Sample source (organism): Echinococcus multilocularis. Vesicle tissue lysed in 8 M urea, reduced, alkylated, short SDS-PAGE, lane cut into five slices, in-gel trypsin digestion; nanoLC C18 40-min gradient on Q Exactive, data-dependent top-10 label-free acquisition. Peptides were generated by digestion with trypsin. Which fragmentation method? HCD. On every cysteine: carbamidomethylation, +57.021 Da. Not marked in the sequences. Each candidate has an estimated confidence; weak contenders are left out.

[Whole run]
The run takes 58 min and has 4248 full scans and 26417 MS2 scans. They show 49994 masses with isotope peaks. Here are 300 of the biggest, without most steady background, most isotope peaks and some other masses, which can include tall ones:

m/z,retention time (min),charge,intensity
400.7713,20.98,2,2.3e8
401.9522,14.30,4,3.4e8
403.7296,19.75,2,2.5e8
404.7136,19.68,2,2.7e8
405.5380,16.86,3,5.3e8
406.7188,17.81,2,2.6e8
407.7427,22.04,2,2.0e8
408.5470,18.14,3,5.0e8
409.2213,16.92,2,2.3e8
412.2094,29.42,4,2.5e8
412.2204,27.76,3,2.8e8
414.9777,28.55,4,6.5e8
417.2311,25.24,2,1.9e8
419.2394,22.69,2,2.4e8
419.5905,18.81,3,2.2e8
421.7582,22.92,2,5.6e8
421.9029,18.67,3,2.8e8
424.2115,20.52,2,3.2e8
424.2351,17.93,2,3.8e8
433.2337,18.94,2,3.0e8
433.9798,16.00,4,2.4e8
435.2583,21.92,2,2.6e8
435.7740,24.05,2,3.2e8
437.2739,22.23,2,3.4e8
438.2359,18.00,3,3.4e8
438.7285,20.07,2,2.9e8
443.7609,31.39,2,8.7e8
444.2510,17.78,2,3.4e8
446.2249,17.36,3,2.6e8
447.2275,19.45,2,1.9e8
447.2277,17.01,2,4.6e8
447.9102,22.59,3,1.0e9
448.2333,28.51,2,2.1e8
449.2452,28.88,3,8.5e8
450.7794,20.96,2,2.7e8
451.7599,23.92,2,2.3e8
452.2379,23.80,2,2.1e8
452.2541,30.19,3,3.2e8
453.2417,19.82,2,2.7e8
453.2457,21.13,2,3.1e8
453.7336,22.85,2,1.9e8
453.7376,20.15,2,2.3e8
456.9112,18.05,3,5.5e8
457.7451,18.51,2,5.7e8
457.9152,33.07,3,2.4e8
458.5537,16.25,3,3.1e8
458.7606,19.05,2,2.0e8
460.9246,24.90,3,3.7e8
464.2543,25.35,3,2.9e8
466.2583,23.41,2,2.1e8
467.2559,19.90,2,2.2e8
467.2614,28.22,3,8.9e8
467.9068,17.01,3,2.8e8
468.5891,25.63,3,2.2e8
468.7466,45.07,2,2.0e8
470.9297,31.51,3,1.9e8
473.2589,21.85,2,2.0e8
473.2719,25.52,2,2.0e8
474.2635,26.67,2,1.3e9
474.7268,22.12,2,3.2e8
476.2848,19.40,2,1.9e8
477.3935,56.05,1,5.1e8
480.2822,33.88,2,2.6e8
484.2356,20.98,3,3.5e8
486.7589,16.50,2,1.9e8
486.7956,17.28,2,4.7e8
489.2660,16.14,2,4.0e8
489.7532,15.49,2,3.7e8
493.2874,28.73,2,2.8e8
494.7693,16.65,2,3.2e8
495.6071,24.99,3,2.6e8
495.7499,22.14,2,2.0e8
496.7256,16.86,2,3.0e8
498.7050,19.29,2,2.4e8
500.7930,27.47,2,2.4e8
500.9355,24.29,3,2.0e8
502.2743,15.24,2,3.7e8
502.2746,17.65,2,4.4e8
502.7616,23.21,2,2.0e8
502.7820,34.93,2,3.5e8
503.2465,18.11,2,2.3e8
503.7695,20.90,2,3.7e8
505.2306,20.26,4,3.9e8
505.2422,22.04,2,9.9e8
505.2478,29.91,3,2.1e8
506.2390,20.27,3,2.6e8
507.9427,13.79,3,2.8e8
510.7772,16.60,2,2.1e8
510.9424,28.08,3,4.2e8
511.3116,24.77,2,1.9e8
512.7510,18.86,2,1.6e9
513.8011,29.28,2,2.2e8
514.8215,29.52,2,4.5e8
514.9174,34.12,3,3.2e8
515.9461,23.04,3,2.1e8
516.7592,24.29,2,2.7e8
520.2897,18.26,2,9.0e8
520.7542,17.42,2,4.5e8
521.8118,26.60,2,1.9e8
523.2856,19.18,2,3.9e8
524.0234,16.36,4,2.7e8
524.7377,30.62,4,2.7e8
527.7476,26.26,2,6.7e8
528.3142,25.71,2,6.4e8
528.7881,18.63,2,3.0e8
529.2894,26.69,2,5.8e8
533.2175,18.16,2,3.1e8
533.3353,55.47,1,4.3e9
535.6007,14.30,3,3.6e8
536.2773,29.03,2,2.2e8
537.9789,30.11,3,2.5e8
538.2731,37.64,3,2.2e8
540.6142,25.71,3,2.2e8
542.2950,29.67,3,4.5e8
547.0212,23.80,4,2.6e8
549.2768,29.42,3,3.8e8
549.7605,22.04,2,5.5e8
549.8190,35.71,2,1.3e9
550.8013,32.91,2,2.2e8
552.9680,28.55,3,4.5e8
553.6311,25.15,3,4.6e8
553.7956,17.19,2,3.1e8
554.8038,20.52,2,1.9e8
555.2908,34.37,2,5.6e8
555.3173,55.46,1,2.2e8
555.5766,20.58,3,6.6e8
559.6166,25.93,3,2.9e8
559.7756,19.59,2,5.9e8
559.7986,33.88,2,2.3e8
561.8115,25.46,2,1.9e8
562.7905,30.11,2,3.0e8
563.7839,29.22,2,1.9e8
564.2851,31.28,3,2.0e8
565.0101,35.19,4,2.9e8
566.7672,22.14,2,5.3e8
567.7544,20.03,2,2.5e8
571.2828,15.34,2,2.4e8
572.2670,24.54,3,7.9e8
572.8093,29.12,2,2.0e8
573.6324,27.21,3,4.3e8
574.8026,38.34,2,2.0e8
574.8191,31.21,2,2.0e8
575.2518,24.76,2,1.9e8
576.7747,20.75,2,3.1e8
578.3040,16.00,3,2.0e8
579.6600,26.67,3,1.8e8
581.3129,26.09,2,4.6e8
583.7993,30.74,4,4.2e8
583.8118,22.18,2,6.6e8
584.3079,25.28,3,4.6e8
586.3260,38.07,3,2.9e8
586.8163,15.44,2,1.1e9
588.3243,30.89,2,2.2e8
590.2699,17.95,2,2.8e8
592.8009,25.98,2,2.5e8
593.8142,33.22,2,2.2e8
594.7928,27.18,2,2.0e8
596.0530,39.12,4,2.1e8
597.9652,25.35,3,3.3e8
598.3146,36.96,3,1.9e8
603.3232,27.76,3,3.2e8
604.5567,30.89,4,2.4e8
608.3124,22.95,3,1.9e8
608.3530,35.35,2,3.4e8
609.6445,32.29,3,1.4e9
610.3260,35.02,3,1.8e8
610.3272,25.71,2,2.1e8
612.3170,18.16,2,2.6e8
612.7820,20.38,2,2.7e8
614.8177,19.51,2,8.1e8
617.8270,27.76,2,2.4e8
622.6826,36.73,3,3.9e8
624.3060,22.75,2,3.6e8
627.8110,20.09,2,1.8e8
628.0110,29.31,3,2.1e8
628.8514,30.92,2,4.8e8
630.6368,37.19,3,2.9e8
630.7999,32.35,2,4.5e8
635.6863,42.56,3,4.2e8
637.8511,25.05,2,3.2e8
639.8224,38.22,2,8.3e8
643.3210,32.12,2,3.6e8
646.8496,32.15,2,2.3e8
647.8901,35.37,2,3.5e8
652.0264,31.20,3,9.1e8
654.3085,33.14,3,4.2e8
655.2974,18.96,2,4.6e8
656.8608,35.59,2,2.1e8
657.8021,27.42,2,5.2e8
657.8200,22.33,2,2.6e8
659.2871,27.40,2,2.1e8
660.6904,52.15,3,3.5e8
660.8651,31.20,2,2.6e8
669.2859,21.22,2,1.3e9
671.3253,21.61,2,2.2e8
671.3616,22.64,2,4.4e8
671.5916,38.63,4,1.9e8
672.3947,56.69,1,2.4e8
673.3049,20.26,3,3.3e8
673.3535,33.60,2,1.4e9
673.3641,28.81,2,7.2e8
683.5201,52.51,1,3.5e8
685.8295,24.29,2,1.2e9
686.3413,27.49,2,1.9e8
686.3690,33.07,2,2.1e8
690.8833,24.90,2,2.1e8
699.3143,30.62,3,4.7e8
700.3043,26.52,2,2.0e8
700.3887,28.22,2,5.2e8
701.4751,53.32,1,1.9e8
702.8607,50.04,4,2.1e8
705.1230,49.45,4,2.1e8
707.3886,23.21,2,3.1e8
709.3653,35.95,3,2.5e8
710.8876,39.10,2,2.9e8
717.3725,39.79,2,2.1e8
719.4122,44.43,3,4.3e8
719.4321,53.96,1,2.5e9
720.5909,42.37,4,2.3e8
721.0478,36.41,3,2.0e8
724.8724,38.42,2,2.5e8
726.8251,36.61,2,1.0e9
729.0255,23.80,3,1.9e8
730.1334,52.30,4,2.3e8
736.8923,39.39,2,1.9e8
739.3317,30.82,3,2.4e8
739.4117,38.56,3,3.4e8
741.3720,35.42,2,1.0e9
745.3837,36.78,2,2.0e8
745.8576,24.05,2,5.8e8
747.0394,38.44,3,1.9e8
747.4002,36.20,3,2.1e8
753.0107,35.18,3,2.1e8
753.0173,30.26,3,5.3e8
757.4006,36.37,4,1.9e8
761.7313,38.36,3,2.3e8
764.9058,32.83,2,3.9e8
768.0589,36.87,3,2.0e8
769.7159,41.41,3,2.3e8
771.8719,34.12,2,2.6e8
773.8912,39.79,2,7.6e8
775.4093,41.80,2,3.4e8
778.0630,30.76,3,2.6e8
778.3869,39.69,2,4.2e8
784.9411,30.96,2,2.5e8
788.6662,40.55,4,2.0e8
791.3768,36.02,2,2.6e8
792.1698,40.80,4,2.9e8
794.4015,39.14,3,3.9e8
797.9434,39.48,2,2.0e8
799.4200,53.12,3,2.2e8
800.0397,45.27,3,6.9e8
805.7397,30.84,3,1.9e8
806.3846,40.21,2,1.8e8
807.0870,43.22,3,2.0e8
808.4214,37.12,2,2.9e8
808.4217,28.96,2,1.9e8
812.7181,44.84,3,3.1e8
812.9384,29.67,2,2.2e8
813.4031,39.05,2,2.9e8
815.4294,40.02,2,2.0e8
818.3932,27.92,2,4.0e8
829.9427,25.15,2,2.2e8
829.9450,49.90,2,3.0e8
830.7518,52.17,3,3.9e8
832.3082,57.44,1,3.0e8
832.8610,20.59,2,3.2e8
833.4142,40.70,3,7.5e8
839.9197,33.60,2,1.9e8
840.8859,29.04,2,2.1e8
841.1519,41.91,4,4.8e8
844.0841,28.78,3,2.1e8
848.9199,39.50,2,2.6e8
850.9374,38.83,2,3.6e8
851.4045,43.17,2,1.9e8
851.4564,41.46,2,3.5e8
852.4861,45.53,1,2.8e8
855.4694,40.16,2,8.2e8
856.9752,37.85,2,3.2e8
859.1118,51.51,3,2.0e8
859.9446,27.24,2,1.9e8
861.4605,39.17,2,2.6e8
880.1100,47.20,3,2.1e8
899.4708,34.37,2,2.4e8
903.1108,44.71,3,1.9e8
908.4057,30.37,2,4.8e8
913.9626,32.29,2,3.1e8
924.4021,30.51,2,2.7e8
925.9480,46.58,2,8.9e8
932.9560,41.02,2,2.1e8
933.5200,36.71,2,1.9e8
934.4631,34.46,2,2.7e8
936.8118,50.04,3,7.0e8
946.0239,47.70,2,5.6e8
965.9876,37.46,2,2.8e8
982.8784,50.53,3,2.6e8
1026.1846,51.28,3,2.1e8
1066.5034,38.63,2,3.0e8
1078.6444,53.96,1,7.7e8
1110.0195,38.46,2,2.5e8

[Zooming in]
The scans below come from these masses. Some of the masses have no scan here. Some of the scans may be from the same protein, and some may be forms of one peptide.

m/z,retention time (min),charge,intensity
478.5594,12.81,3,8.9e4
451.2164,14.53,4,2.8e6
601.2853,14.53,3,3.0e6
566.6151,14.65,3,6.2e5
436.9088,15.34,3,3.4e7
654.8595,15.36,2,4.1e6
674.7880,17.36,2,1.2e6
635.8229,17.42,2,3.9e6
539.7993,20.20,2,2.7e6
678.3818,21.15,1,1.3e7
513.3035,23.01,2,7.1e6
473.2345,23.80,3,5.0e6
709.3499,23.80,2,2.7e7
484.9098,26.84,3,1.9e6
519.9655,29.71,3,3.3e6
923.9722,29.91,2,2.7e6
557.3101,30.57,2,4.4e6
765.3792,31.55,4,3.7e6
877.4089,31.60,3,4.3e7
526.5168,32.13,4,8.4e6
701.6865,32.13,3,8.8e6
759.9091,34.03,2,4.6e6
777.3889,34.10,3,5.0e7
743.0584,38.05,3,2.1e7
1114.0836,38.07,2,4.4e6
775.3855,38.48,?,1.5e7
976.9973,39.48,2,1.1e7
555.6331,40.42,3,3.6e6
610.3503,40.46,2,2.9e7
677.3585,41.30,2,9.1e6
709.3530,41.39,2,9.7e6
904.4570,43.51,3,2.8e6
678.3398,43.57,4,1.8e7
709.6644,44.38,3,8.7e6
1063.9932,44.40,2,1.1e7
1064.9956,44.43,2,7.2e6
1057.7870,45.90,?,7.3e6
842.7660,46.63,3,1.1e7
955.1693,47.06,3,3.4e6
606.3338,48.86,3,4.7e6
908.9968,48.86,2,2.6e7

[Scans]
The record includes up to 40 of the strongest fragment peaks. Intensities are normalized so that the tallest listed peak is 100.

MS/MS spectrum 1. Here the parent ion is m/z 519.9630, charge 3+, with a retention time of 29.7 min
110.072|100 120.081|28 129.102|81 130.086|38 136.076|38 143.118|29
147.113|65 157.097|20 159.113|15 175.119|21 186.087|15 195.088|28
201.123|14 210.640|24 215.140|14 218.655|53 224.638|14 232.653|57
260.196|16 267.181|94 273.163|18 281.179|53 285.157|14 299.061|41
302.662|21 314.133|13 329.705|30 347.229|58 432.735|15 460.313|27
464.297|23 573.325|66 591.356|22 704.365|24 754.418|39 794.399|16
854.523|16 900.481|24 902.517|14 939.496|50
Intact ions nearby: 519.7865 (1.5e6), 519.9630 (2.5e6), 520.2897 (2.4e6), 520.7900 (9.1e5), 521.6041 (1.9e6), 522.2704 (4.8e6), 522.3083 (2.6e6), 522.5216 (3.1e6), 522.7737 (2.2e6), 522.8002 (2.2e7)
Proposed sequence: LPRPPPPVMPESLK
Reliability: 90%
Other contenders: none
Labelled peaks:
y_1	147.113
y_2	260.196
y_3	347.229
y_5	573.325
y_6	704.365
y_8	900.481
b_4	464.297
b_4++	232.653
b_5++	281.179
b_6++	329.705
b_8	854.523
y_1-H2O	129.102
y_1-NH3	130.086
b_3-H2O++	175.119
int PES	314.133
Probable second peptide in the scan: VGQYMLSLK [z=2] - b_2 157.097, b_3 285.157, y_4 460.313, y_5 591.356, y_6 754.418, y_8 939.496

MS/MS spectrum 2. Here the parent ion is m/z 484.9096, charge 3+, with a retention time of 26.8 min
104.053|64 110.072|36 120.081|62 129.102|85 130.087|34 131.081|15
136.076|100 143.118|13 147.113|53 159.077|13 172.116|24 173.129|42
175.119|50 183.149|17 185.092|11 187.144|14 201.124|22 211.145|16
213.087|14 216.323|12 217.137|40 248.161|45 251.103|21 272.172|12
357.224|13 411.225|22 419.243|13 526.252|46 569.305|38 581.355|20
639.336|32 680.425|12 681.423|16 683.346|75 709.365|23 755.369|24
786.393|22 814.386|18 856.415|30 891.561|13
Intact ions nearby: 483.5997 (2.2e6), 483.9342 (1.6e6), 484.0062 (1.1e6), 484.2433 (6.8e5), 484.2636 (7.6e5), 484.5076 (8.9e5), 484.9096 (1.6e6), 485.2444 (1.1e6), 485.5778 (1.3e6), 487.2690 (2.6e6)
Proposed sequence: no reliable match

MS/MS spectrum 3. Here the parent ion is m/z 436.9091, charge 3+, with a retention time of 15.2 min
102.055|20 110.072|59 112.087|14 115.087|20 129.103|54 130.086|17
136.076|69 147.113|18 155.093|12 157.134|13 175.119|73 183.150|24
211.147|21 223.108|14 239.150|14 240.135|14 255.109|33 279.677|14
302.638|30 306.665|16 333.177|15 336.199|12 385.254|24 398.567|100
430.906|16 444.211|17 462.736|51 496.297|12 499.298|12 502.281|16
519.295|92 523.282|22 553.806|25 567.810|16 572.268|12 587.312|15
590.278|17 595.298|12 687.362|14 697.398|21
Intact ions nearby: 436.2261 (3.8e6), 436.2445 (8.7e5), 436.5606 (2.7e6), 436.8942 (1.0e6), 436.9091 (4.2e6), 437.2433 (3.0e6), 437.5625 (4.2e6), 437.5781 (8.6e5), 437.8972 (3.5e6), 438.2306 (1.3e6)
Proposed sequence: DRPSRPTNPIR
Reliability: 99%
Other contenders: none
Labelled peaks:
y_1	175.119
y_3	385.254
y_4	499.298
y_6	697.398
y_9++	519.295
y_10+++	398.567
b_5++	306.665
b_8++	462.736
b_10++	567.810
b_2-NH3	255.109
b_5-NH3	595.298
precursor-H2O+++	430.906
immonium R-NH3	112.087

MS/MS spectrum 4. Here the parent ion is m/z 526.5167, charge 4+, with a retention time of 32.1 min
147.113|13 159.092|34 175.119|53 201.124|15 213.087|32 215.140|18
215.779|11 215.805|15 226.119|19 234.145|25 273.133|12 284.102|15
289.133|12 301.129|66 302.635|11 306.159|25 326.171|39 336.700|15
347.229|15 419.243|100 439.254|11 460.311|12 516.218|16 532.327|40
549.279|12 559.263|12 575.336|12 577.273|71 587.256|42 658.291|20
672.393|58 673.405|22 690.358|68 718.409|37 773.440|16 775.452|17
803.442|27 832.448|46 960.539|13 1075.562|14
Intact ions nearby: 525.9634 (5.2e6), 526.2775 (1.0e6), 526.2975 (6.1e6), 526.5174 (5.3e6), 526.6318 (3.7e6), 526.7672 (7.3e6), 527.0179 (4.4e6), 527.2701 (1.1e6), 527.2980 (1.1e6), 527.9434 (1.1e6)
Proposed sequence: YHSQAAQELDKNWILMR
Reliability: 99%
Other contenders: none
Labelled peaks:
y_1	175.119
y_2	306.159
y_3	419.243
y_4	532.327
y_5	718.409
y_6	832.448
y_7	960.539
y_8	1075.562
b_2	301.129
b_4	516.218
b_5	587.256
b_6	658.291
y_2-NH3	289.133
a_2	273.133
a_5	559.263
immonium W	159.092
Probable second peptide in the scan: QRYEILTPDIISK [z=3] - y_1 147.113, y_2 234.145, y_3 347.229, y_4 460.311, y_5 575.336, b_4 577.273, y_6 672.393, b_5 690.358, y_7 773.440, b_6 803.442

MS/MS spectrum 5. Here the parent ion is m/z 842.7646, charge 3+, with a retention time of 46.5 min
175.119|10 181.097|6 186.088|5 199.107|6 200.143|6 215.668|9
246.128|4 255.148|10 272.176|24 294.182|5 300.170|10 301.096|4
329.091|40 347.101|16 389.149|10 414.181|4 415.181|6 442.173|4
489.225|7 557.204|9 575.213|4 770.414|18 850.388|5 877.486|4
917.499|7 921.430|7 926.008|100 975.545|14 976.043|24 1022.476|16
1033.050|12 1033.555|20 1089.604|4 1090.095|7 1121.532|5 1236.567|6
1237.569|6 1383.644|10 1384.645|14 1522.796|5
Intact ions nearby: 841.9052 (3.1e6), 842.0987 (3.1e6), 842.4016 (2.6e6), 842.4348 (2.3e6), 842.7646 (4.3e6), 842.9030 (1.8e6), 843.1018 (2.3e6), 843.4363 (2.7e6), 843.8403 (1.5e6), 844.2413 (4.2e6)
Proposed sequence: EGCLDVPTIPAWLVQVTRPGCR isolated at M+2
Reliability: 90%
Other contenders: none
Labelled peaks:
y_1	175.119
y_4	489.225
y_13++	770.414
y_15++	877.486
y_16++	926.008
y_17++	975.545
y_18++	1033.050
y_19++	1089.604
b_3	347.101
b_5	575.213
y_13-NH3	1522.796
y_16-NH3++	917.499
b_3-H2O	329.091
b_4-H2O	442.173
b_5-H2O	557.204
int PT-H2O	181.097
int PT	199.107
int WL-CO	272.176
int WL	300.170
int CLD	389.149
y_17++ M+1	976.043
y_18++ M+1	1033.555

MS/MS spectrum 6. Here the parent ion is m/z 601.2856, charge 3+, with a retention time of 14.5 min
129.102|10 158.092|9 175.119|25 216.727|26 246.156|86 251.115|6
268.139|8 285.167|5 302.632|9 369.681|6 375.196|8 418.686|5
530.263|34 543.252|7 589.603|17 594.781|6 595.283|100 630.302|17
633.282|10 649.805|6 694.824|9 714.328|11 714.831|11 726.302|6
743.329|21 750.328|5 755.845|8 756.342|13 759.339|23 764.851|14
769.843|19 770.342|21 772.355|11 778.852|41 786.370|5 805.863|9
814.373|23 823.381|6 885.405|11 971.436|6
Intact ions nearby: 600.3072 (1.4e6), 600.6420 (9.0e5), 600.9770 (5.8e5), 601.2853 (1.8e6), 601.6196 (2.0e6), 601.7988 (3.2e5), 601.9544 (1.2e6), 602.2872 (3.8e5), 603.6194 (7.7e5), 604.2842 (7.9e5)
Proposed sequence: QREEAEAAQREEEAR
Reliability: 99%
Other contenders: none
Labelled peaks:
y_1	175.119
y_2	246.156
y_3	375.196
y_5	633.282
y_9++	530.263
y_10++	594.781
y_11++	630.302
y_12++	694.824
y_13++	759.339
b_2	285.167
b_4	543.252
b_6	743.329
b_7	814.373
b_8	885.405
b_11++	649.805
b_12++	714.328
b_13++	778.852
y_1-NH3	158.092
y_6-NH3	772.355
b_2-NH3	268.139
b_6-NH3	726.302
b_13-H2O++	769.843
b_13-NH3++	770.342
b_14-NH3++	805.863
a_7	786.370
precursor-H2O+++	595.283
b_12++ M+1	714.831

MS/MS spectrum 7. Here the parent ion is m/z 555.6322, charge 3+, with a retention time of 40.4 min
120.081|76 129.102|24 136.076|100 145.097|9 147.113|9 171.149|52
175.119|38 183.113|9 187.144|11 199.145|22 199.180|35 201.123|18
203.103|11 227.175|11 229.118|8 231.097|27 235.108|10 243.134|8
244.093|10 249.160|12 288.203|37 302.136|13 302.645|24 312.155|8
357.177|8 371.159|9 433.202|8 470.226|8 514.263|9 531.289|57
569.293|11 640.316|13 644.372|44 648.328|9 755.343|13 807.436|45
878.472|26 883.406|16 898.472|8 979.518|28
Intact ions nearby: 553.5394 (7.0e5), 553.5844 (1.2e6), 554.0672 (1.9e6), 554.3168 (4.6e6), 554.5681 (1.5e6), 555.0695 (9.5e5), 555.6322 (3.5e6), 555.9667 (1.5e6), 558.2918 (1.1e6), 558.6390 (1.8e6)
Proposed sequence: VVTEASVTAYLNEIR
Reliability: 99%
Other contenders: none
Labelled peaks:
y_1	175.119
y_2	288.203
y_4	531.289
y_5	644.372
y_6	807.436
y_7	878.472
y_8	979.518
b_2	199.145
y_4-NH3	514.263
b_6-H2O	569.293
a_2	171.149
int VT-H2O	183.113
int VT	201.123
int TE-CO	203.103
int TE	231.097
int AY	235.108
int EI	243.134
int NE	244.093
int TEA	302.136
int LNE	357.177
immonium Y	136.076

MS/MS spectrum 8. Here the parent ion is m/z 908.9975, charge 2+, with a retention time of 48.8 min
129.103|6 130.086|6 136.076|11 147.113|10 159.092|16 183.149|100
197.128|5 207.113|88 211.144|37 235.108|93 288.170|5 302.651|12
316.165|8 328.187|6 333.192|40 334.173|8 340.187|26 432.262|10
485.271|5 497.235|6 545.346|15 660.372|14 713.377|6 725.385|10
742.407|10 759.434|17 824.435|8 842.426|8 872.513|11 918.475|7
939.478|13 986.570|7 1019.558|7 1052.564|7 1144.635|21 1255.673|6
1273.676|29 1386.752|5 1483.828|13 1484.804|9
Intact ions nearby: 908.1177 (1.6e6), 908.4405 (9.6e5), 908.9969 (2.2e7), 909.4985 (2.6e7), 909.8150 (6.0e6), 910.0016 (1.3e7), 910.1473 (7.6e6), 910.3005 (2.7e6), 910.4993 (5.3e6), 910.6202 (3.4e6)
Proposed sequence: SFVPIEGTNLVDLVWK
Reliability: 99%
Other contenders: none
Labelled peaks:
y_1	147.113
y_2	333.192
y_3	432.262
y_4	545.346
y_5	660.372
y_6	759.434
y_7	872.513
y_8	986.570
y_10	1144.635
y_11	1273.676
y_12	1386.752
y_13	1483.828
y_13++	742.407
b_2	235.108
b_3	334.173
b_14	1484.804
y_1-H2O	129.103
y_1-NH3	130.086
y_8-NH3++	485.271
y_11-H2O	1255.673
b_3-H2O	316.165
a_2	207.113
int PI-CO	183.149
int VP	197.128
int PI	211.144
int LVD	328.187
int PIE	340.187
immonium W	159.092

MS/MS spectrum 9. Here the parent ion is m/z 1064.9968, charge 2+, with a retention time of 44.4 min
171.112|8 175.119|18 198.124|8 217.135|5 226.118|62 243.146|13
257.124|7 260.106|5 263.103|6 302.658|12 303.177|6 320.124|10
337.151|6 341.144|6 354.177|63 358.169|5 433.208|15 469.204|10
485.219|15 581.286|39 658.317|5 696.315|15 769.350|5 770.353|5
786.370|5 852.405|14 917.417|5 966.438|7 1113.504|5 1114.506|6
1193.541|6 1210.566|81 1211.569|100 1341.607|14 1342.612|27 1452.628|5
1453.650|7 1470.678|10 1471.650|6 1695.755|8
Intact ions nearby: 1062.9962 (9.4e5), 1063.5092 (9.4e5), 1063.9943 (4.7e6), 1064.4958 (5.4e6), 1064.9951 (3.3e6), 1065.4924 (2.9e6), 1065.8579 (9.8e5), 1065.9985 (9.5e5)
Proposed sequence: IGFDPQQMPFNGVDFMQR isolated at M+2
Reliability: 99%
Other contenders: none
Labelled peaks:
y_1	175.119
y_2	303.177
y_4	581.286
y_5	696.315
y_7	852.405
y_8	966.438
y_9	1113.504
y_10	1210.566
y_11	1341.607
b_2	171.112
b_4	433.208
b_6	658.317
b_7	786.370
b_8	917.417
y_10-NH3	1193.541
y_12-NH3	1452.628
b_7-NH3	769.350
int GFD	320.124
int DPQ	341.144
int PQQ	354.177
int DPQQ	469.204
int PQQM	485.219
b_7-NH3 M+1	770.353
y_9 M+1	1114.506
y_10 M+1	1211.569
y_11 M+1	1342.612

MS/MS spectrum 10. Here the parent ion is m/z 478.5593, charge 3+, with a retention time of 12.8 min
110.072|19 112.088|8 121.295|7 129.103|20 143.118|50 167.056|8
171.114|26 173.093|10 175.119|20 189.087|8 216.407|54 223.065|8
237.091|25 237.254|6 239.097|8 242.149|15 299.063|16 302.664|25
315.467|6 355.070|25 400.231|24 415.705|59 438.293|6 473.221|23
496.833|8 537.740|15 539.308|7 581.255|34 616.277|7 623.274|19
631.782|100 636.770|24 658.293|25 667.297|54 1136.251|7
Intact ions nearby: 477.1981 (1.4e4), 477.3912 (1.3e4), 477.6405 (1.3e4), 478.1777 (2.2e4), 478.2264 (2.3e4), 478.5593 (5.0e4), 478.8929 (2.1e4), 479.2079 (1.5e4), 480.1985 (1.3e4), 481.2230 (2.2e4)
Proposed sequence: VATSEDNCRPQR isolated at M+1
Reliability: 99%
Other contenders: none
Labelled peaks:
y_1	175.119
y_3	400.231
y_6++	415.705
y_7++	473.221
y_8++	537.740
y_9++	581.255
y_10++	631.782
y_11++	667.297
b_2	171.114
y_4-NH3	539.308
y_10-NH3++	623.274
y_11-H2O++	658.293
a_2	143.118
int AT	173.093
int TS	189.087
immonium R-NH3	112.088

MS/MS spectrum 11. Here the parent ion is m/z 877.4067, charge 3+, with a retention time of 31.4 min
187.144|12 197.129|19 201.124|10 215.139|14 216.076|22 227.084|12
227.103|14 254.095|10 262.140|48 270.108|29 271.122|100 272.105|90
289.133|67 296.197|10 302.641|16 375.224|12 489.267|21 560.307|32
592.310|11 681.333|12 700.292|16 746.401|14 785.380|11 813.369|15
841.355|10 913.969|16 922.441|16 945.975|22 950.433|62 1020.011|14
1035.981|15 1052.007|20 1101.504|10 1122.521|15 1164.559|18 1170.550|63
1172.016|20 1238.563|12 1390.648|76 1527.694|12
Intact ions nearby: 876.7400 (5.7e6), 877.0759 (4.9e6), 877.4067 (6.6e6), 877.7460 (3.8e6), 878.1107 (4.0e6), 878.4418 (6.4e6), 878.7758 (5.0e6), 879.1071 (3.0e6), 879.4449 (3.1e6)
Proposed sequence: no peptide assigned

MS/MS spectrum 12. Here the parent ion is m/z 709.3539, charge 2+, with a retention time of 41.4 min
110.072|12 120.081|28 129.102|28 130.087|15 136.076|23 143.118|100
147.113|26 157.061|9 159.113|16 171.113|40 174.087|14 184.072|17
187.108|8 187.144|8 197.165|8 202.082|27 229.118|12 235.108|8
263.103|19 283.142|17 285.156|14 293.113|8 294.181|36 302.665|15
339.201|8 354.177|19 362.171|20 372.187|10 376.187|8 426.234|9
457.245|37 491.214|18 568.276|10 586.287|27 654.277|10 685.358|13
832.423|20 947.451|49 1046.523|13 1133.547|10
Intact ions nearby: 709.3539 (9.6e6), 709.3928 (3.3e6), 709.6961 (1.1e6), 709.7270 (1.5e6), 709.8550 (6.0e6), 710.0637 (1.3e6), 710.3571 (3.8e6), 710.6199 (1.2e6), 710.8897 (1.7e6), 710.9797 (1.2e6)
Proposed sequence: GLNSVDFVEYFK
Reliability: 99%
Other contenders: none
Labelled peaks:
y_1	147.113
y_2	294.181
y_3	457.245
y_5	685.358
y_7	947.451
y_8	1046.523
y_9	1133.547
b_2	171.113
b_3	285.156
b_4	372.187
b_6	586.287
b_8	832.423
y_1-H2O	129.102
y_1-NH3	130.087
b_4-H2O	354.177
b_6-H2O	568.276
a_2	143.118
int SV-CO	159.113
int NS-CO	174.087
int NS-H2O	184.072
int SV	187.108
int NS	202.082
int VE	229.118
int DF-CO	235.108
int DF	263.103
int EY	293.113
int VDF	362.171
int FVE	376.187
int DFVE	491.214
immonium F	120.081
immonium Y	136.076

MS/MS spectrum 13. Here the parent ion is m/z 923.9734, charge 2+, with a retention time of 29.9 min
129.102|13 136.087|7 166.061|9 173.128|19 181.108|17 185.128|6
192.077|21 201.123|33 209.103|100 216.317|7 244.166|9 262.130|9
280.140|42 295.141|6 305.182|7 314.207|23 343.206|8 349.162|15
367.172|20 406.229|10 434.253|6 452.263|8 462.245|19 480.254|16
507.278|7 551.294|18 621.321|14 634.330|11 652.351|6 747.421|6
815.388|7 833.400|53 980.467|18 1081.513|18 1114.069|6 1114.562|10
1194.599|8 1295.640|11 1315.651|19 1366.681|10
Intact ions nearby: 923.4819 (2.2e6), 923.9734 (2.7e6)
Proposed sequence: AHASLATLTFPDNTTGTK isolated at M+1
Reliability: 99%
Other contenders: none
Labelled peaks:
y_3	305.182
y_4	406.229
y_5	507.278
y_6	621.321
y_8	833.400
y_9	980.467
y_10	1081.513
y_11	1194.599
y_12	1295.640
y_13	1366.681
b_2	209.103
b_3	280.140
b_4	367.172
b_5	480.254
b_6	551.294
y_1-H2O	129.102
y_8-H2O	815.388
b_3-H2O	262.130
b_4-H2O	349.162
b_5-H2O	462.245
b_7-H2O	634.330
b_8-H2O	747.421
a_2	181.108
a_5	452.263
int SL-CO	173.128
int LA	185.128
int SL	201.123

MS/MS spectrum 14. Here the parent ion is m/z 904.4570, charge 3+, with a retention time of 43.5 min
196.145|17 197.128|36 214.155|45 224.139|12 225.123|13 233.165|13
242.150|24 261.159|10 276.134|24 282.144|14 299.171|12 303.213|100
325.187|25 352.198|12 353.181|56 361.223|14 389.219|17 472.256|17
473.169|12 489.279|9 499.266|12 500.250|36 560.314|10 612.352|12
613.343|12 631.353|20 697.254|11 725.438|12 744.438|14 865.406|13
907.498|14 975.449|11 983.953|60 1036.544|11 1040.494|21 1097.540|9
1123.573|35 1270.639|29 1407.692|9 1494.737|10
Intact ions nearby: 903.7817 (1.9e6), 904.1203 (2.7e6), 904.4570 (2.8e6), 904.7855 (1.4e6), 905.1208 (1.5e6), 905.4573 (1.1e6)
Proposed sequence: QLGAFILPMEDSHFSEYLAAADKR isolated at M+2
Reliability: 90%
Other contenders: none
Labelled peaks:
y_2	303.213
y_4	489.279
y_5	560.314
y_6	631.353
y_7	744.438
y_8	907.498
y_9	1036.544
y_10	1123.573
y_11	1270.639
y_12	1407.692
y_13	1494.737
y_17++	983.953
y_18++	1040.494
b_2	242.150
b_3	299.171
y_4-NH3	472.256
y_17-NH3++	975.449
b_2-H2O	224.139
b_2-NH3	225.123
b_3-NH3	282.144
b_4-H2O	352.198
b_4-NH3	353.181
b_5-H2O	499.266
b_5-NH3	500.250
b_6-H2O	612.352
b_7-H2O	725.438
a_2	214.155
int FI-CO	233.165
int FI	261.159
int GAF	276.134
int LGAF	389.219
int PMED	473.169

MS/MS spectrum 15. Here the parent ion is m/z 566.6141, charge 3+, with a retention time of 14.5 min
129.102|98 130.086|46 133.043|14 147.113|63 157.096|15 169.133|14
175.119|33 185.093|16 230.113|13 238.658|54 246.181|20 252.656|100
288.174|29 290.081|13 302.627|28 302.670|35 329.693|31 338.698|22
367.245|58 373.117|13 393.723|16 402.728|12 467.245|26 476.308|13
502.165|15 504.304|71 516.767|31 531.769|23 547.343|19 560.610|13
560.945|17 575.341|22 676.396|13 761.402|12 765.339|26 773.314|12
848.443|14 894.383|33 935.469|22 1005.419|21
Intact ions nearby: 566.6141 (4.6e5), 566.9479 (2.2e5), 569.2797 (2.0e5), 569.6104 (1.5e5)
Proposed sequence: RPLHATQEECETVK
Reliability: 99%
Other contenders: none
Labelled peaks:
y_1	147.113
y_2	246.181
y_6	765.339
y_7	894.383
b_3	367.245
b_4	504.304
b_4++	252.656
b_5	575.341
b_5++	288.174
b_6++	338.698
b_7++	402.728
b_8++	467.245
b_9++	531.769
y_1-H2O	129.102
y_1-NH3	130.086
y_8-NH3	1005.419
b_3-H2O++	175.119
b_6-H2O++	329.693
b_7-H2O++	393.723
a_4	476.308
a_5	547.343
precursor-H2O+++	560.610
int TQ	230.113
int EC	290.081
immonium C(cam)	133.043
precursor-H2O+++ M+1	560.945

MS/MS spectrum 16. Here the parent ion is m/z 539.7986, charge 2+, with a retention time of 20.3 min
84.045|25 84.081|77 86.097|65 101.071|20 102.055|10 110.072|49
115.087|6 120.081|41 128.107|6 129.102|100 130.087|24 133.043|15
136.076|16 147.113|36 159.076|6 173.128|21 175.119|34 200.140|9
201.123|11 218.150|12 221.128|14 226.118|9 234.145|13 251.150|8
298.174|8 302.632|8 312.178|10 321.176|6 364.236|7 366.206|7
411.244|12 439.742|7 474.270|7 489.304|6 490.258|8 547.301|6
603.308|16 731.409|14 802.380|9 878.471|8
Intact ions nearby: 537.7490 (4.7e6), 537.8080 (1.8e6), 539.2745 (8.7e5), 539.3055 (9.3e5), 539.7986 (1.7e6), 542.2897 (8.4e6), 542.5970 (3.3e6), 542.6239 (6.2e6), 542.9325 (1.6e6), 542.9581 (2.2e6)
Proposed sequence: VTFKEEGLR
Reliability: 99%
Other contenders: none
Labelled peaks:
y_1	175.119
y_4	474.270
y_5	603.308
y_6	731.409
y_6++	366.206
y_7	878.471
y_7++	439.742
y_8++	490.258
b_2	201.123
a_2	173.128
immonium E-H2O	84.045
immonium K-NH3	84.081
immonium L/I	86.097
immonium E	102.055
immonium F	120.081

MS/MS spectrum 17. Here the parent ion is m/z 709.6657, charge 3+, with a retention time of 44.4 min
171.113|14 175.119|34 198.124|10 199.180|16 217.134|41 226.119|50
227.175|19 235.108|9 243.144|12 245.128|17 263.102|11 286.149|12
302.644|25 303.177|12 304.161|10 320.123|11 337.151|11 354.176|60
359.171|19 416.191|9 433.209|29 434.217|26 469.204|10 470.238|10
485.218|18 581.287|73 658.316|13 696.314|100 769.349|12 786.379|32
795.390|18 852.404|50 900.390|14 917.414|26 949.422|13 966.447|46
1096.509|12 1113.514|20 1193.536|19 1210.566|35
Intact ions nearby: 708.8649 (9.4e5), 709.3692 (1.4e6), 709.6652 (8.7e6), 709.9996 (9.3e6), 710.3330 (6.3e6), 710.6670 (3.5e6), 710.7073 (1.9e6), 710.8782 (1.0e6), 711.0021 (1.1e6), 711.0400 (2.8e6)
Proposed sequence: IGFDPQQMPFNGVDFMQR
Reliability: 99%
Other contenders: none
Labelled peaks:
y_1	175.119
y_2	303.177
y_3	434.217
y_4	581.287
y_5	696.314
y_7	852.404
y_8	966.447
y_9	1113.514
y_10	1210.566
b_2	171.113
b_4	433.209
b_6	658.316
b_7	786.379
b_8	917.414
y_2-NH3	286.149
y_8-NH3	949.422
y_10-NH3	1193.536
b_7-NH3	769.349
b_8-NH3	900.390
int PQ-CO	198.124
int PF-CO	217.134
int PQ	226.119
int FD-CO	235.108
int PF	245.128
int FD	263.102
int GFD	320.123
int PQQ	354.176
int PFN	359.171
int PFNG	416.191
int DPQQ	469.204
int PQQM	485.218

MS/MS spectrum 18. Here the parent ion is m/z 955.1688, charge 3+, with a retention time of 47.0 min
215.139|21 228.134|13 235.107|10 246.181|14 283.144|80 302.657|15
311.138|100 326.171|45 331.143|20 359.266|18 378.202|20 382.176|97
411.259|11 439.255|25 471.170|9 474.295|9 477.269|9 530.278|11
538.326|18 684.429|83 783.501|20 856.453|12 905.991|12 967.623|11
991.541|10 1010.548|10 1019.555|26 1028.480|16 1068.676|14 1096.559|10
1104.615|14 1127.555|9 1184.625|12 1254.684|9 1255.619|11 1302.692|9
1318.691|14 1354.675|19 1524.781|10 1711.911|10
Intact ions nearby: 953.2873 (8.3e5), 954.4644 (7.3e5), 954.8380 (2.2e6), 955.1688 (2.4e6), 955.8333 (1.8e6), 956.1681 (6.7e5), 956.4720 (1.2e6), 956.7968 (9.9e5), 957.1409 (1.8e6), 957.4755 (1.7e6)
Proposed sequence: FYALCGLGGIVSCGTTHTAIVPLDLVK isolated at M+1
Reliability: 99%
Other contenders: none
Labelled peaks:
y_2	246.181
y_3	359.266
y_4	474.295
y_6	684.429
y_7	783.501
y_9	967.623
y_10	1068.676
y_16	1711.911
y_16++	856.453
y_17++	905.991
y_20++	1019.555
y_22++	1104.615
y_23++	1184.625
b_2	311.138
b_3	382.176
y_20-H2O++	1010.548
a_2	283.144
int GLG	228.134
int YA	235.107
int PLD	326.171
int LCG	331.143
int PLDL	439.255
int PLDLV	538.326

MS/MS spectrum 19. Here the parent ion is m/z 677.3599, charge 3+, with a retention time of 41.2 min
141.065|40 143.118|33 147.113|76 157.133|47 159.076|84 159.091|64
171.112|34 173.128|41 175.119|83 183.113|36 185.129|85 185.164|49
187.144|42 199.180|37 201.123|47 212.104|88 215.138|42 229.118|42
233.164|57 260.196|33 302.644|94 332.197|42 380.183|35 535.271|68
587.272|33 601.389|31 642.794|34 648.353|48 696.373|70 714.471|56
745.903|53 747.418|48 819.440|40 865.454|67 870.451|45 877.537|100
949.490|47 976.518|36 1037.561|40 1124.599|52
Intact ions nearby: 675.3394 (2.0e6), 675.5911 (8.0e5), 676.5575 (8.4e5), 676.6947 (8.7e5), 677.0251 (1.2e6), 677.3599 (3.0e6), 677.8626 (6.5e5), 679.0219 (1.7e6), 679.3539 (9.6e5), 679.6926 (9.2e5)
Proposed sequence: IAFISGFTGSAGTAVITATDK isolated at M+2
Reliability: 90%
Other contenders: none
Labelled peaks:
y_1	147.113
y_5	535.271
y_6	648.353
y_7	747.418
y_10	976.518
b_2	185.129
b_3	332.197
y_20-NH3++	949.490
b_8-H2O	819.440
a_2	157.133

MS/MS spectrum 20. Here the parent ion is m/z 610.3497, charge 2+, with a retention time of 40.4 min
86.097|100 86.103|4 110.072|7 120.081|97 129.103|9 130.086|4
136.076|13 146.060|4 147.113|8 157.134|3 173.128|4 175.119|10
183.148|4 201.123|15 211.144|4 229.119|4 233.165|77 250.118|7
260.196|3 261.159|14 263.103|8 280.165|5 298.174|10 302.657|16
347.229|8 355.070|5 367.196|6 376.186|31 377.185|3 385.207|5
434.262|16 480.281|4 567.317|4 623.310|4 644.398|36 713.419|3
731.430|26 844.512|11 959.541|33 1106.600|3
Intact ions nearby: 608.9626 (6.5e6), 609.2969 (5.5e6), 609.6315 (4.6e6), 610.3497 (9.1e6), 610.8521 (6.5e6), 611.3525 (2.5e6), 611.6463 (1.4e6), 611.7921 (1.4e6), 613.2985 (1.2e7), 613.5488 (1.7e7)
Proposed sequence: LFDISPLSSLK
Reliability: 99%
Other contenders: none
Labelled peaks:
y_1	147.113
y_2	260.196
y_3	347.229
y_4	434.262
y_6	644.398
y_7	731.430
y_8	844.512
y_9	959.541
y_10	1106.600
b_2	261.159
b_3	376.186
y_1-H2O	129.103
y_1-NH3	130.086
y_7-H2O	713.419
a_2	233.165
int IS-CO	173.128
int PL-CO	183.148
int IS	201.123
int PL	211.144
int DI	229.119
int FD	263.103
int ISP-H2O	280.165
int ISP	298.174
int SPLS	385.207
immonium L/I	86.097
immonium F	120.081

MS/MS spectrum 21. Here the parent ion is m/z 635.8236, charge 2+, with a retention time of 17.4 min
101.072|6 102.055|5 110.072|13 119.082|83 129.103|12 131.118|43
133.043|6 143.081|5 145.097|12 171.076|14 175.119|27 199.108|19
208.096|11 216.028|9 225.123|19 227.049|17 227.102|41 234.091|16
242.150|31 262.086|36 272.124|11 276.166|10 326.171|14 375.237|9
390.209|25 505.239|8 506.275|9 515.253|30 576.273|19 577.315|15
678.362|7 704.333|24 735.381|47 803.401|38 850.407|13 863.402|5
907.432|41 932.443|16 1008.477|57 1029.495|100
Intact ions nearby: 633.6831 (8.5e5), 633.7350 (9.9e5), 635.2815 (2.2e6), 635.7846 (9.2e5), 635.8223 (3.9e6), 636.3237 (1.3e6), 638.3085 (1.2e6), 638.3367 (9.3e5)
Proposed sequence: LQPEVQADSQR
Reliability: 99%
Other contenders: none
Labelled peaks:
y_1	175.119
y_3	390.209
y_4	505.239
y_5	576.273
y_6	704.333
y_7	803.401
y_8	932.443
y_9	1029.495
y_9++	515.253
b_2	242.150
b_2-NH3	225.123
int PEV	326.171
immonium Q	101.072
immonium E	102.055

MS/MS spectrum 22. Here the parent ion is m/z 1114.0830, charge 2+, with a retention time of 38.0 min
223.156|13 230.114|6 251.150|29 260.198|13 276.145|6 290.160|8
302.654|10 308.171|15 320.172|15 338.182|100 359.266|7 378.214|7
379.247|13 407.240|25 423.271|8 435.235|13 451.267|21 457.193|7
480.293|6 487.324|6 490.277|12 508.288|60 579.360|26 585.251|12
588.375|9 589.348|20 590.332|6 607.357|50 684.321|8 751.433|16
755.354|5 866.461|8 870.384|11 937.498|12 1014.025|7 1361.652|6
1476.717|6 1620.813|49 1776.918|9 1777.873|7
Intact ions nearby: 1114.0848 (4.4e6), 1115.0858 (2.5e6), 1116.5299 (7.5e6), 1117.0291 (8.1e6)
Proposed sequence: TVHLGVPTEEQVADYTQVLK
Reliability: 99%
Other contenders: none
Labelled peaks:
y_2	260.198
y_3	359.266
y_4	487.324
y_5	588.375
y_6	751.433
y_7	866.461
y_8	937.498
y_14	1620.813
y_18++	1014.025
b_3	338.182
b_4	451.267
b_5	508.288
b_6	607.357
b_3-H2O	320.172
b_5-H2O	490.277
b_6-H2O	589.348
a_4	423.271
a_5	480.293
a_6	579.360
int HL-CO	223.156
int TQ	230.114
int HL	251.150
int HLG	308.171
int VHLG	407.240
int PTEE	457.193
int PTEEQ	585.251
int PTEEQV	684.321

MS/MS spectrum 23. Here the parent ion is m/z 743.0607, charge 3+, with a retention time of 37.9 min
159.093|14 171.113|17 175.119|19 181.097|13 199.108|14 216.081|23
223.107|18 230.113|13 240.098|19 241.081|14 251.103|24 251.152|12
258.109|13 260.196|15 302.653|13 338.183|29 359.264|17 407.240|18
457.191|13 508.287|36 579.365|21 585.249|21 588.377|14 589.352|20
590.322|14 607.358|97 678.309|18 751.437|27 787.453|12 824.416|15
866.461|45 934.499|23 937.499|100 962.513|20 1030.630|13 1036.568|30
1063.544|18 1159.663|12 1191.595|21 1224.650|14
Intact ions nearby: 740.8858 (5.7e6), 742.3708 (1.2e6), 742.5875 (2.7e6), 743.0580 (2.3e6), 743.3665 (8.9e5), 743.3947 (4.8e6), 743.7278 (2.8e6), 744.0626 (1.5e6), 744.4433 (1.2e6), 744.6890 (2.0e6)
Same neutral mass as scan 22, at another charge and at about the same time. The peaks in common include that scan's b_5, b_6, y_2, y_3, y_5, y_6, y_7 and y_8.
Proposed sequence: TVHLGVPTEEQVADYTQVLK
Reliability: 99%
Other contenders: none
Labelled peaks:
y_2	260.196
y_3	359.264
y_5	588.377
y_6	751.437
y_7	866.461
y_8	937.499
y_9	1036.568
b_3	338.183
b_5	508.287
b_6	607.358
b_9	934.499
b_10	1063.544
b_11	1191.595
b_6-H2O	589.352
b_8-H2O	787.453
a_6	579.365
int LG	171.113
int PT-H2O	181.097
int PT	199.108
int TQ	230.113
int EQ-H2O	240.098
int HL	251.152
int EQ	258.109
int VHLG	407.240
int PTEE	457.191
int PTEEQ	585.249

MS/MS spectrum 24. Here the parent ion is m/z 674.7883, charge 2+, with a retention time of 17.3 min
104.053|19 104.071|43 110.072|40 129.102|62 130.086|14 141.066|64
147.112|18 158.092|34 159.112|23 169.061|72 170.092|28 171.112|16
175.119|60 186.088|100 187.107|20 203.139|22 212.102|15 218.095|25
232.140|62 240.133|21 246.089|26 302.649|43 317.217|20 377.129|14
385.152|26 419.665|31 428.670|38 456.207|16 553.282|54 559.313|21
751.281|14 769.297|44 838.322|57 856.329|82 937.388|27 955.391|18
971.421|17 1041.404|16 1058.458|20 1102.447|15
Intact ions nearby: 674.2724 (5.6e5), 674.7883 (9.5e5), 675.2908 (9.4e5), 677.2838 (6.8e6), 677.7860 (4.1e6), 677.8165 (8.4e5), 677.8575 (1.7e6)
Proposed sequence: none found

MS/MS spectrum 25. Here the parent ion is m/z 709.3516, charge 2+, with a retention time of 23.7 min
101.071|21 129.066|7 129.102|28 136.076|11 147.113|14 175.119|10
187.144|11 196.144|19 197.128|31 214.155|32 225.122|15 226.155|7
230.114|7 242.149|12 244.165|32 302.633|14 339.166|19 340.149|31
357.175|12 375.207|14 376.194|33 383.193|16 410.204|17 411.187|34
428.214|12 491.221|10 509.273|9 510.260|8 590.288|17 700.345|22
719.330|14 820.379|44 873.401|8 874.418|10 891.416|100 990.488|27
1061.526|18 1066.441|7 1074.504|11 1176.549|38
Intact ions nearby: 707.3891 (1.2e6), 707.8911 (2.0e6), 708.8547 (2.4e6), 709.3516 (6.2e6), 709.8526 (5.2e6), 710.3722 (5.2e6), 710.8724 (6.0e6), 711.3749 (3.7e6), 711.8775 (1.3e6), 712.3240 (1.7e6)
Proposed sequence: QLDAVATEVDSNR
Reliability: 99%
Other contenders: none
Labelled peaks:
y_1	175.119
y_3	376.194
y_4	491.221
y_5	590.288
y_6	719.330
y_7	820.379
y_8	891.416
y_9	990.488
y_10	1061.526
y_11	1176.549
b_2	242.149
b_3	357.175
b_4	428.214
y_8-H2O	873.401
b_2-NH3	225.122
b_3-H2O	339.166
b_3-NH3	340.149
b_4-H2O	410.204
b_4-NH3	411.187
b_5-H2O	509.273
b_5-NH3	510.260
a_1	101.071
a_2	214.155
precursor-H2O++	700.345

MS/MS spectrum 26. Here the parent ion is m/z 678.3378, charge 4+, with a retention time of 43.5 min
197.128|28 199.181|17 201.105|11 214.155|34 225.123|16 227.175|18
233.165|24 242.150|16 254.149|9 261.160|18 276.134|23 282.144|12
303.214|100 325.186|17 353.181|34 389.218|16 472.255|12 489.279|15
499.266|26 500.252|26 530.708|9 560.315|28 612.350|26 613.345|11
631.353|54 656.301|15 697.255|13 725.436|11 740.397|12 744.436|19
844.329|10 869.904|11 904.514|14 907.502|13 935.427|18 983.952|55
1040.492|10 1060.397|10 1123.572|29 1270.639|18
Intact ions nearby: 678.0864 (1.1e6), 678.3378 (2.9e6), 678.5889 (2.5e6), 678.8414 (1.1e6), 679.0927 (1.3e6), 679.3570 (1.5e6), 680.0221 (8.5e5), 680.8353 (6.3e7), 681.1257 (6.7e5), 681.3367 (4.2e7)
Proposed sequence: QLGAFILPMEDSHFSEYLAAADKR isolated at M+1
Reliability: 90%
Other contenders: none
Labelled peaks:
y_2	303.214
y_4	489.279
y_5	560.315
y_6	631.353
y_7	744.436
y_8	907.502
y_10	1123.572
y_11	1270.639
y_15++	869.904
y_16++	935.427
y_17++	983.952
y_17+++	656.301
y_18++	1040.492
b_2	242.150
y_4-NH3	472.255
b_2-NH3	225.123
b_3-NH3	282.144
b_4-NH3	353.181
b_5-H2O	499.266
b_5-NH3	500.252
b_6-H2O	612.350
b_7-H2O	725.436
a_2	214.155
int IL-CO	199.181
int IL	227.175
int FI-CO	233.165
int FI	261.160
int GAF	276.134
int LGAF	389.218
int PMEDSH	697.255

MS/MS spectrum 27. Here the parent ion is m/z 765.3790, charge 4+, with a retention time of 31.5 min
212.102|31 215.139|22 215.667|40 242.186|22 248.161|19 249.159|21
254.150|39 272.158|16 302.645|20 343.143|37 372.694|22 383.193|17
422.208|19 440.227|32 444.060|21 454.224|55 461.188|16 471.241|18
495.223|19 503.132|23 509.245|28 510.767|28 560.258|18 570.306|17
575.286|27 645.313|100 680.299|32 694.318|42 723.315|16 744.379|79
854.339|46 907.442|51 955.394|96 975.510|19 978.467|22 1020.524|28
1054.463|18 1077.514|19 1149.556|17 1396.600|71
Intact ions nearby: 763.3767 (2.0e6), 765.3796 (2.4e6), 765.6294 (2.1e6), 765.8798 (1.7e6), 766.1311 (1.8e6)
Proposed sequence: unidentified

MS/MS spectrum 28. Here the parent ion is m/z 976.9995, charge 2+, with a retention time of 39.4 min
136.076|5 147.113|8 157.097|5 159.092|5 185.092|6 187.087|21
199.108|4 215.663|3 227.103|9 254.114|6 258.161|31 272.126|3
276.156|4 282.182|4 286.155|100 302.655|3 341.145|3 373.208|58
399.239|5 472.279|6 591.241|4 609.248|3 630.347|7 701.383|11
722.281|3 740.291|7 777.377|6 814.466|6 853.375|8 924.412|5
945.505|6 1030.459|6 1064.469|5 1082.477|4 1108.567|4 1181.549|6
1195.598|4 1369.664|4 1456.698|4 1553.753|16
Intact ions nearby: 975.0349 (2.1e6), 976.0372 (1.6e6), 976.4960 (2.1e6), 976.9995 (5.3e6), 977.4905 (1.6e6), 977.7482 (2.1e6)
Proposed sequence: VWLPSSSSYMIASAVPEK isolated at M+1
Reliability: 99%
Other contenders: none
Labelled peaks:
y_1	147.113
y_2	276.156
y_3	373.208
y_4	472.279
y_6	630.347
y_7	701.383
y_8	814.466
y_9	945.505
y_10	1108.567
y_11	1195.598
y_13	1369.664
y_14	1456.698
y_15	1553.753
y_15++	777.377
b_2	286.155
b_3	399.239
a_2	258.161
int PS-CO	157.097
int PS	185.092
int PE-CO	199.108
int PE	227.103
int PSS-H2O	254.114
int PSS	272.126
int PSSSSY	609.248
immonium Y	136.076
immonium W	159.092

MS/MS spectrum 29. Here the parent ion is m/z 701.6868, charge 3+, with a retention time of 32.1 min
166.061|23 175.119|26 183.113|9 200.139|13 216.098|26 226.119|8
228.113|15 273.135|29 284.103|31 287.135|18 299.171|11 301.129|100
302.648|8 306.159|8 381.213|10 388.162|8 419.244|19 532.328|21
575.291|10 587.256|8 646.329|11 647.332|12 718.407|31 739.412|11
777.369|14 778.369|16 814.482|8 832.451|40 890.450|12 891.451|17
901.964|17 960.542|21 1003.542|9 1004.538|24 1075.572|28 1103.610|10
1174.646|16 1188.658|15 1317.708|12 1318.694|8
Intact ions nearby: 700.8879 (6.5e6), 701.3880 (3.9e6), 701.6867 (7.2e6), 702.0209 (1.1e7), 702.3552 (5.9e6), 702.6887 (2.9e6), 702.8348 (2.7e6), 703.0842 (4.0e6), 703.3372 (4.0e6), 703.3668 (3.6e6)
Same neutral mass as scan 4, at another charge and at about the same time. The peaks in common include that scan's y_1, y_2, y_3, y_4, y_5, y_6, y_7 and y_8.
Proposed sequence: YHSQAAQELDKNWILMR
Reliability: 99%
Other contenders: none
Labelled peaks:
y_1	175.119
y_2	306.159
y_3	419.244
y_4	532.328
y_5	718.407
y_6	832.451
y_7	960.542
y_8	1075.572
y_9	1188.658
y_10	1317.708
y_15++	901.964
y_16+++	647.332
b_2	301.129
b_3	388.162
b_5	587.256
b_15-H2O++	890.450
a_2	273.135
int SQ	216.098
int SQA	287.135

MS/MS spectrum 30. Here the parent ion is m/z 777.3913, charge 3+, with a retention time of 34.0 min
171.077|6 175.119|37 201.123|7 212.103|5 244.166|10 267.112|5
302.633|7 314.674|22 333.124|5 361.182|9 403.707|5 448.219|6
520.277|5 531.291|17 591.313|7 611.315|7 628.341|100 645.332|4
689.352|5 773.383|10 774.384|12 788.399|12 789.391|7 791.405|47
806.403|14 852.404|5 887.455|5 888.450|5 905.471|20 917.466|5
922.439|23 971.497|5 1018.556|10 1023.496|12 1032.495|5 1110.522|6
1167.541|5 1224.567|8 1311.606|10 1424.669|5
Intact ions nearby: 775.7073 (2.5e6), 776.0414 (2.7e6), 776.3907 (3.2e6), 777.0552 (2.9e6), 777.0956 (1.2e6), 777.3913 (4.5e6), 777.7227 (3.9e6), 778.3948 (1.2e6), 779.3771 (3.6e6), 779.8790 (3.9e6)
Proposed sequence: no peptide assigned

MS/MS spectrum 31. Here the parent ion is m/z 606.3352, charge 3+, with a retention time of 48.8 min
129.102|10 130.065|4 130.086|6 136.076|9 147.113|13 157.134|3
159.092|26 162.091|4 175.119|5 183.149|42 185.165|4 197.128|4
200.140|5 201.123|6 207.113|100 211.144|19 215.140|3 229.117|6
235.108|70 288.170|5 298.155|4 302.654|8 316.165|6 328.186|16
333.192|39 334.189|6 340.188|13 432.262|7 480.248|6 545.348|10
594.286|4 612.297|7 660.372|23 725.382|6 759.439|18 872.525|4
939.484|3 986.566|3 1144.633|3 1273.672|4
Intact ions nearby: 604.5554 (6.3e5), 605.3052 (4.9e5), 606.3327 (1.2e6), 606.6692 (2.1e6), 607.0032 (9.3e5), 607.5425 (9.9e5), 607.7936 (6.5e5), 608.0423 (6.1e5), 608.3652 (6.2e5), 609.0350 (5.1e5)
The same neutral mass as scan 8, in a different charge state and at about the same time. The peaks in common include that scan's y_3, y_4, y_5, y_6, y_7, y_8, y_10 and y_11.
Proposed sequence: SFVPIEGTNLVDLVWK
Reliability: 99%
Other contenders: none
Labelled peaks:
y_1	147.113
y_2	333.192
y_3	432.262
y_4	545.348
y_5	660.372
y_6	759.439
y_7	872.525
y_8	986.566
y_10	1144.633
y_11	1273.672
b_2	235.108
y_1-H2O	129.102
y_1-NH3	130.086
b_3-H2O	316.165
a_2	207.113
int PI-CO	183.149
int VP	197.128
int DL-CO	201.123
int PI	211.144
int DL	229.117
int LVD	328.186
int PIE	340.188
int PIEGTN	612.297
immonium W	159.092

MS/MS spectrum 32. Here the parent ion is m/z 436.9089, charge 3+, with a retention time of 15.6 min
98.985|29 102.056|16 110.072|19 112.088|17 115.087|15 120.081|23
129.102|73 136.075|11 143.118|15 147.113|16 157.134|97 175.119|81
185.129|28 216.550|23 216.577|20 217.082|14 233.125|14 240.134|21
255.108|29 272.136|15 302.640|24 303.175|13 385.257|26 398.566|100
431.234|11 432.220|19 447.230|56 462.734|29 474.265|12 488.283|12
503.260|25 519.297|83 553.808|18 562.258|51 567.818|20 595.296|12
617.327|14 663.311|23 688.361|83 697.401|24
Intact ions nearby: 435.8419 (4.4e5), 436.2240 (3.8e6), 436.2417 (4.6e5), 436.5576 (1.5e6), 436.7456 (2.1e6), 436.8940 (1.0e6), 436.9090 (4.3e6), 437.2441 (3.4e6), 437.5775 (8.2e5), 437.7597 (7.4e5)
The same precursor as scan 3 and at about the same time. Recurring here: that scan's b_8++, y_1, y_3, y_6, y_9++ and y_10+++.
Proposed sequence: DRPSRPTNPIR
Reliability: 90%
Other contenders: none
Labelled peaks:
y_1	175.119
y_3	385.257
y_6	697.401
y_9++	519.297
y_10+++	398.566
b_2	272.136
b_8++	462.734
b_2-NH3	255.108
b_5-NH3	595.296
precursor-NH3+++	431.234
immonium R-NH3	112.088

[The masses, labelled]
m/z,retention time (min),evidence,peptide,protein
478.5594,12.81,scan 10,VATSEDNCRPQR isolated at M+1,FAS associated factor 1 (A0A087W0D8)
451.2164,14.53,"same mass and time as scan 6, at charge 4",QREEAEAAQREEEAR,FAS associated factor 1 (A0A087W0D8)
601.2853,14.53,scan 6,QREEAEAAQREEEAR,FAS associated factor 1 (A0A087W0D8)
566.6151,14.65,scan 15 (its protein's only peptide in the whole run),RPLHATQEECETVK,DDB1 and CUL4 associated factor 8 (A0A068YH53) (rests on one peptide)
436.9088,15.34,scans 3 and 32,DRPSRPTNPIR,Xaa pro aminopeptidase (A0A068YFP8)
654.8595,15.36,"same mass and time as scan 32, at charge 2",DRPSRPTNPIR,Xaa pro aminopeptidase (A0A068YFP8)
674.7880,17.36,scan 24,unknown,-
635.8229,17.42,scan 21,LQPEVQADSQR,FAS associated factor 1 (A0A087W0D8)
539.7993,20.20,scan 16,VTFKEEGLR,Voltage dependent calcium channel (A0A077RF79)
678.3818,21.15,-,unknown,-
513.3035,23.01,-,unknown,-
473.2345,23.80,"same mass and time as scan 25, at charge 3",QLDAVATEVDSNR,Xaa pro aminopeptidase (A0A068YFP8)
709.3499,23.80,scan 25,QLDAVATEVDSNR,Xaa pro aminopeptidase (A0A068YFP8)
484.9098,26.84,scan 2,unknown,-
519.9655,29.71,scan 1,LPRPPPPVMPESLK,Voltage dependent calcium channel (A0A077RF79)
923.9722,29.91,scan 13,AHASLATLTFPDNTTGTK isolated at M+1,Xaa pro aminopeptidase (A0A068YFP8)
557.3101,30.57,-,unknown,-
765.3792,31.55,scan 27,unknown,-
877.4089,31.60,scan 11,unknown,-
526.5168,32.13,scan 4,YHSQAAQELDKNWILMR,Xaa pro aminopeptidase (A0A068YFP8)
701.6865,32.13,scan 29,YHSQAAQELDKNWILMR,Xaa pro aminopeptidase (A0A068YFP8)
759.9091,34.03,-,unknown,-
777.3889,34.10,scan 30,unknown,-
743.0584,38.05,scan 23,TVHLGVPTEEQVADYTQVLK,Xaa pro aminopeptidase (A0A068YFP8)
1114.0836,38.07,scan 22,TVHLGVPTEEQVADYTQVLK,Xaa pro aminopeptidase (A0A068YFP8)
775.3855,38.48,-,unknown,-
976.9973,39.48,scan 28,VWLPSSSSYMIASAVPEK isolated at M+1,Xaa pro aminopeptidase (A0A068YFP8)
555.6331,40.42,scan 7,VVTEASVTAYLNEIR,Xaa pro aminopeptidase (A0A068YFP8)
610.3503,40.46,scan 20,LFDISPLSSLK,Xaa pro aminopeptidase (A0A068YFP8)
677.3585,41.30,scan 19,IAFISGFTGSAGTAVITATDK isolated at M+2,Xaa pro aminopeptidase (A0A068YFP8)
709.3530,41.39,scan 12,GLNSVDFVEYFK,Xaa pro aminopeptidase (A0A068YFP8)
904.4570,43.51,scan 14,QLGAFILPMEDSHFSEYLAAADKR isolated at M+2,Xaa pro aminopeptidase (A0A068YFP8)
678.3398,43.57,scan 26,QLGAFILPMEDSHFSEYLAAADKR isolated at M+1,Xaa pro aminopeptidase (A0A068YFP8)
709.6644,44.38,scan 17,IGFDPQQMPFNGVDFMQR,Xaa pro aminopeptidase (A0A068YFP8)
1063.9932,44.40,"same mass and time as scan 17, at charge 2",IGFDPQQMPFNGVDFMQR,Xaa pro aminopeptidase (A0A068YFP8)
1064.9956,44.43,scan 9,IGFDPQQMPFNGVDFMQR isolated at M+2,Xaa pro aminopeptidase (A0A068YFP8)
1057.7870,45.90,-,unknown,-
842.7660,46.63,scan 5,EGCLDVPTIPAWLVQVTRPGCR isolated at M+2,Xaa pro aminopeptidase (A0A068YFP8)
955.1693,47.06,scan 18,FYALCGLGGIVSCGTTHTAIVPLDLVK isolated at M+1,Voltage dependent calcium channel (A0A077RF79)
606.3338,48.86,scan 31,SFVPIEGTNLVDLVWK,Xaa pro aminopeptidase (A0A068YFP8)
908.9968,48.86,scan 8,SFVPIEGTNLVDLVWK,Xaa pro aminopeptidase (A0A068YFP8)

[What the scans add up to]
- Scans 1, 16 and 18: 3 peptides of Voltage dependent calcium channel (EmuJ_000137900, A0A077RF79). These scans cover residues 16-42, 61-69 and 294-307 of its 315 residues.
- Scans 3, 4, 5, 7, 8, 9, 12, 13, 14, 17, 19, 20, 22, 23, 25, 26, 28, 29, 31 and 32: 14 peptides of Xaa pro aminopeptidase (EmuJ_000864100, A0A068YFP8). These scans cover residues 21-65, 74-170, 246-257, 286-303, 306-316, 372-386 and 447-484 of its 660 residues.
- Scans 6, 10 and 21: 3 peptides of FAS associated factor 1 (EmuJ_000173800, A0A087W0D8). These scans cover residues 312-323, 591-601 and 630-644 of its 773 residues.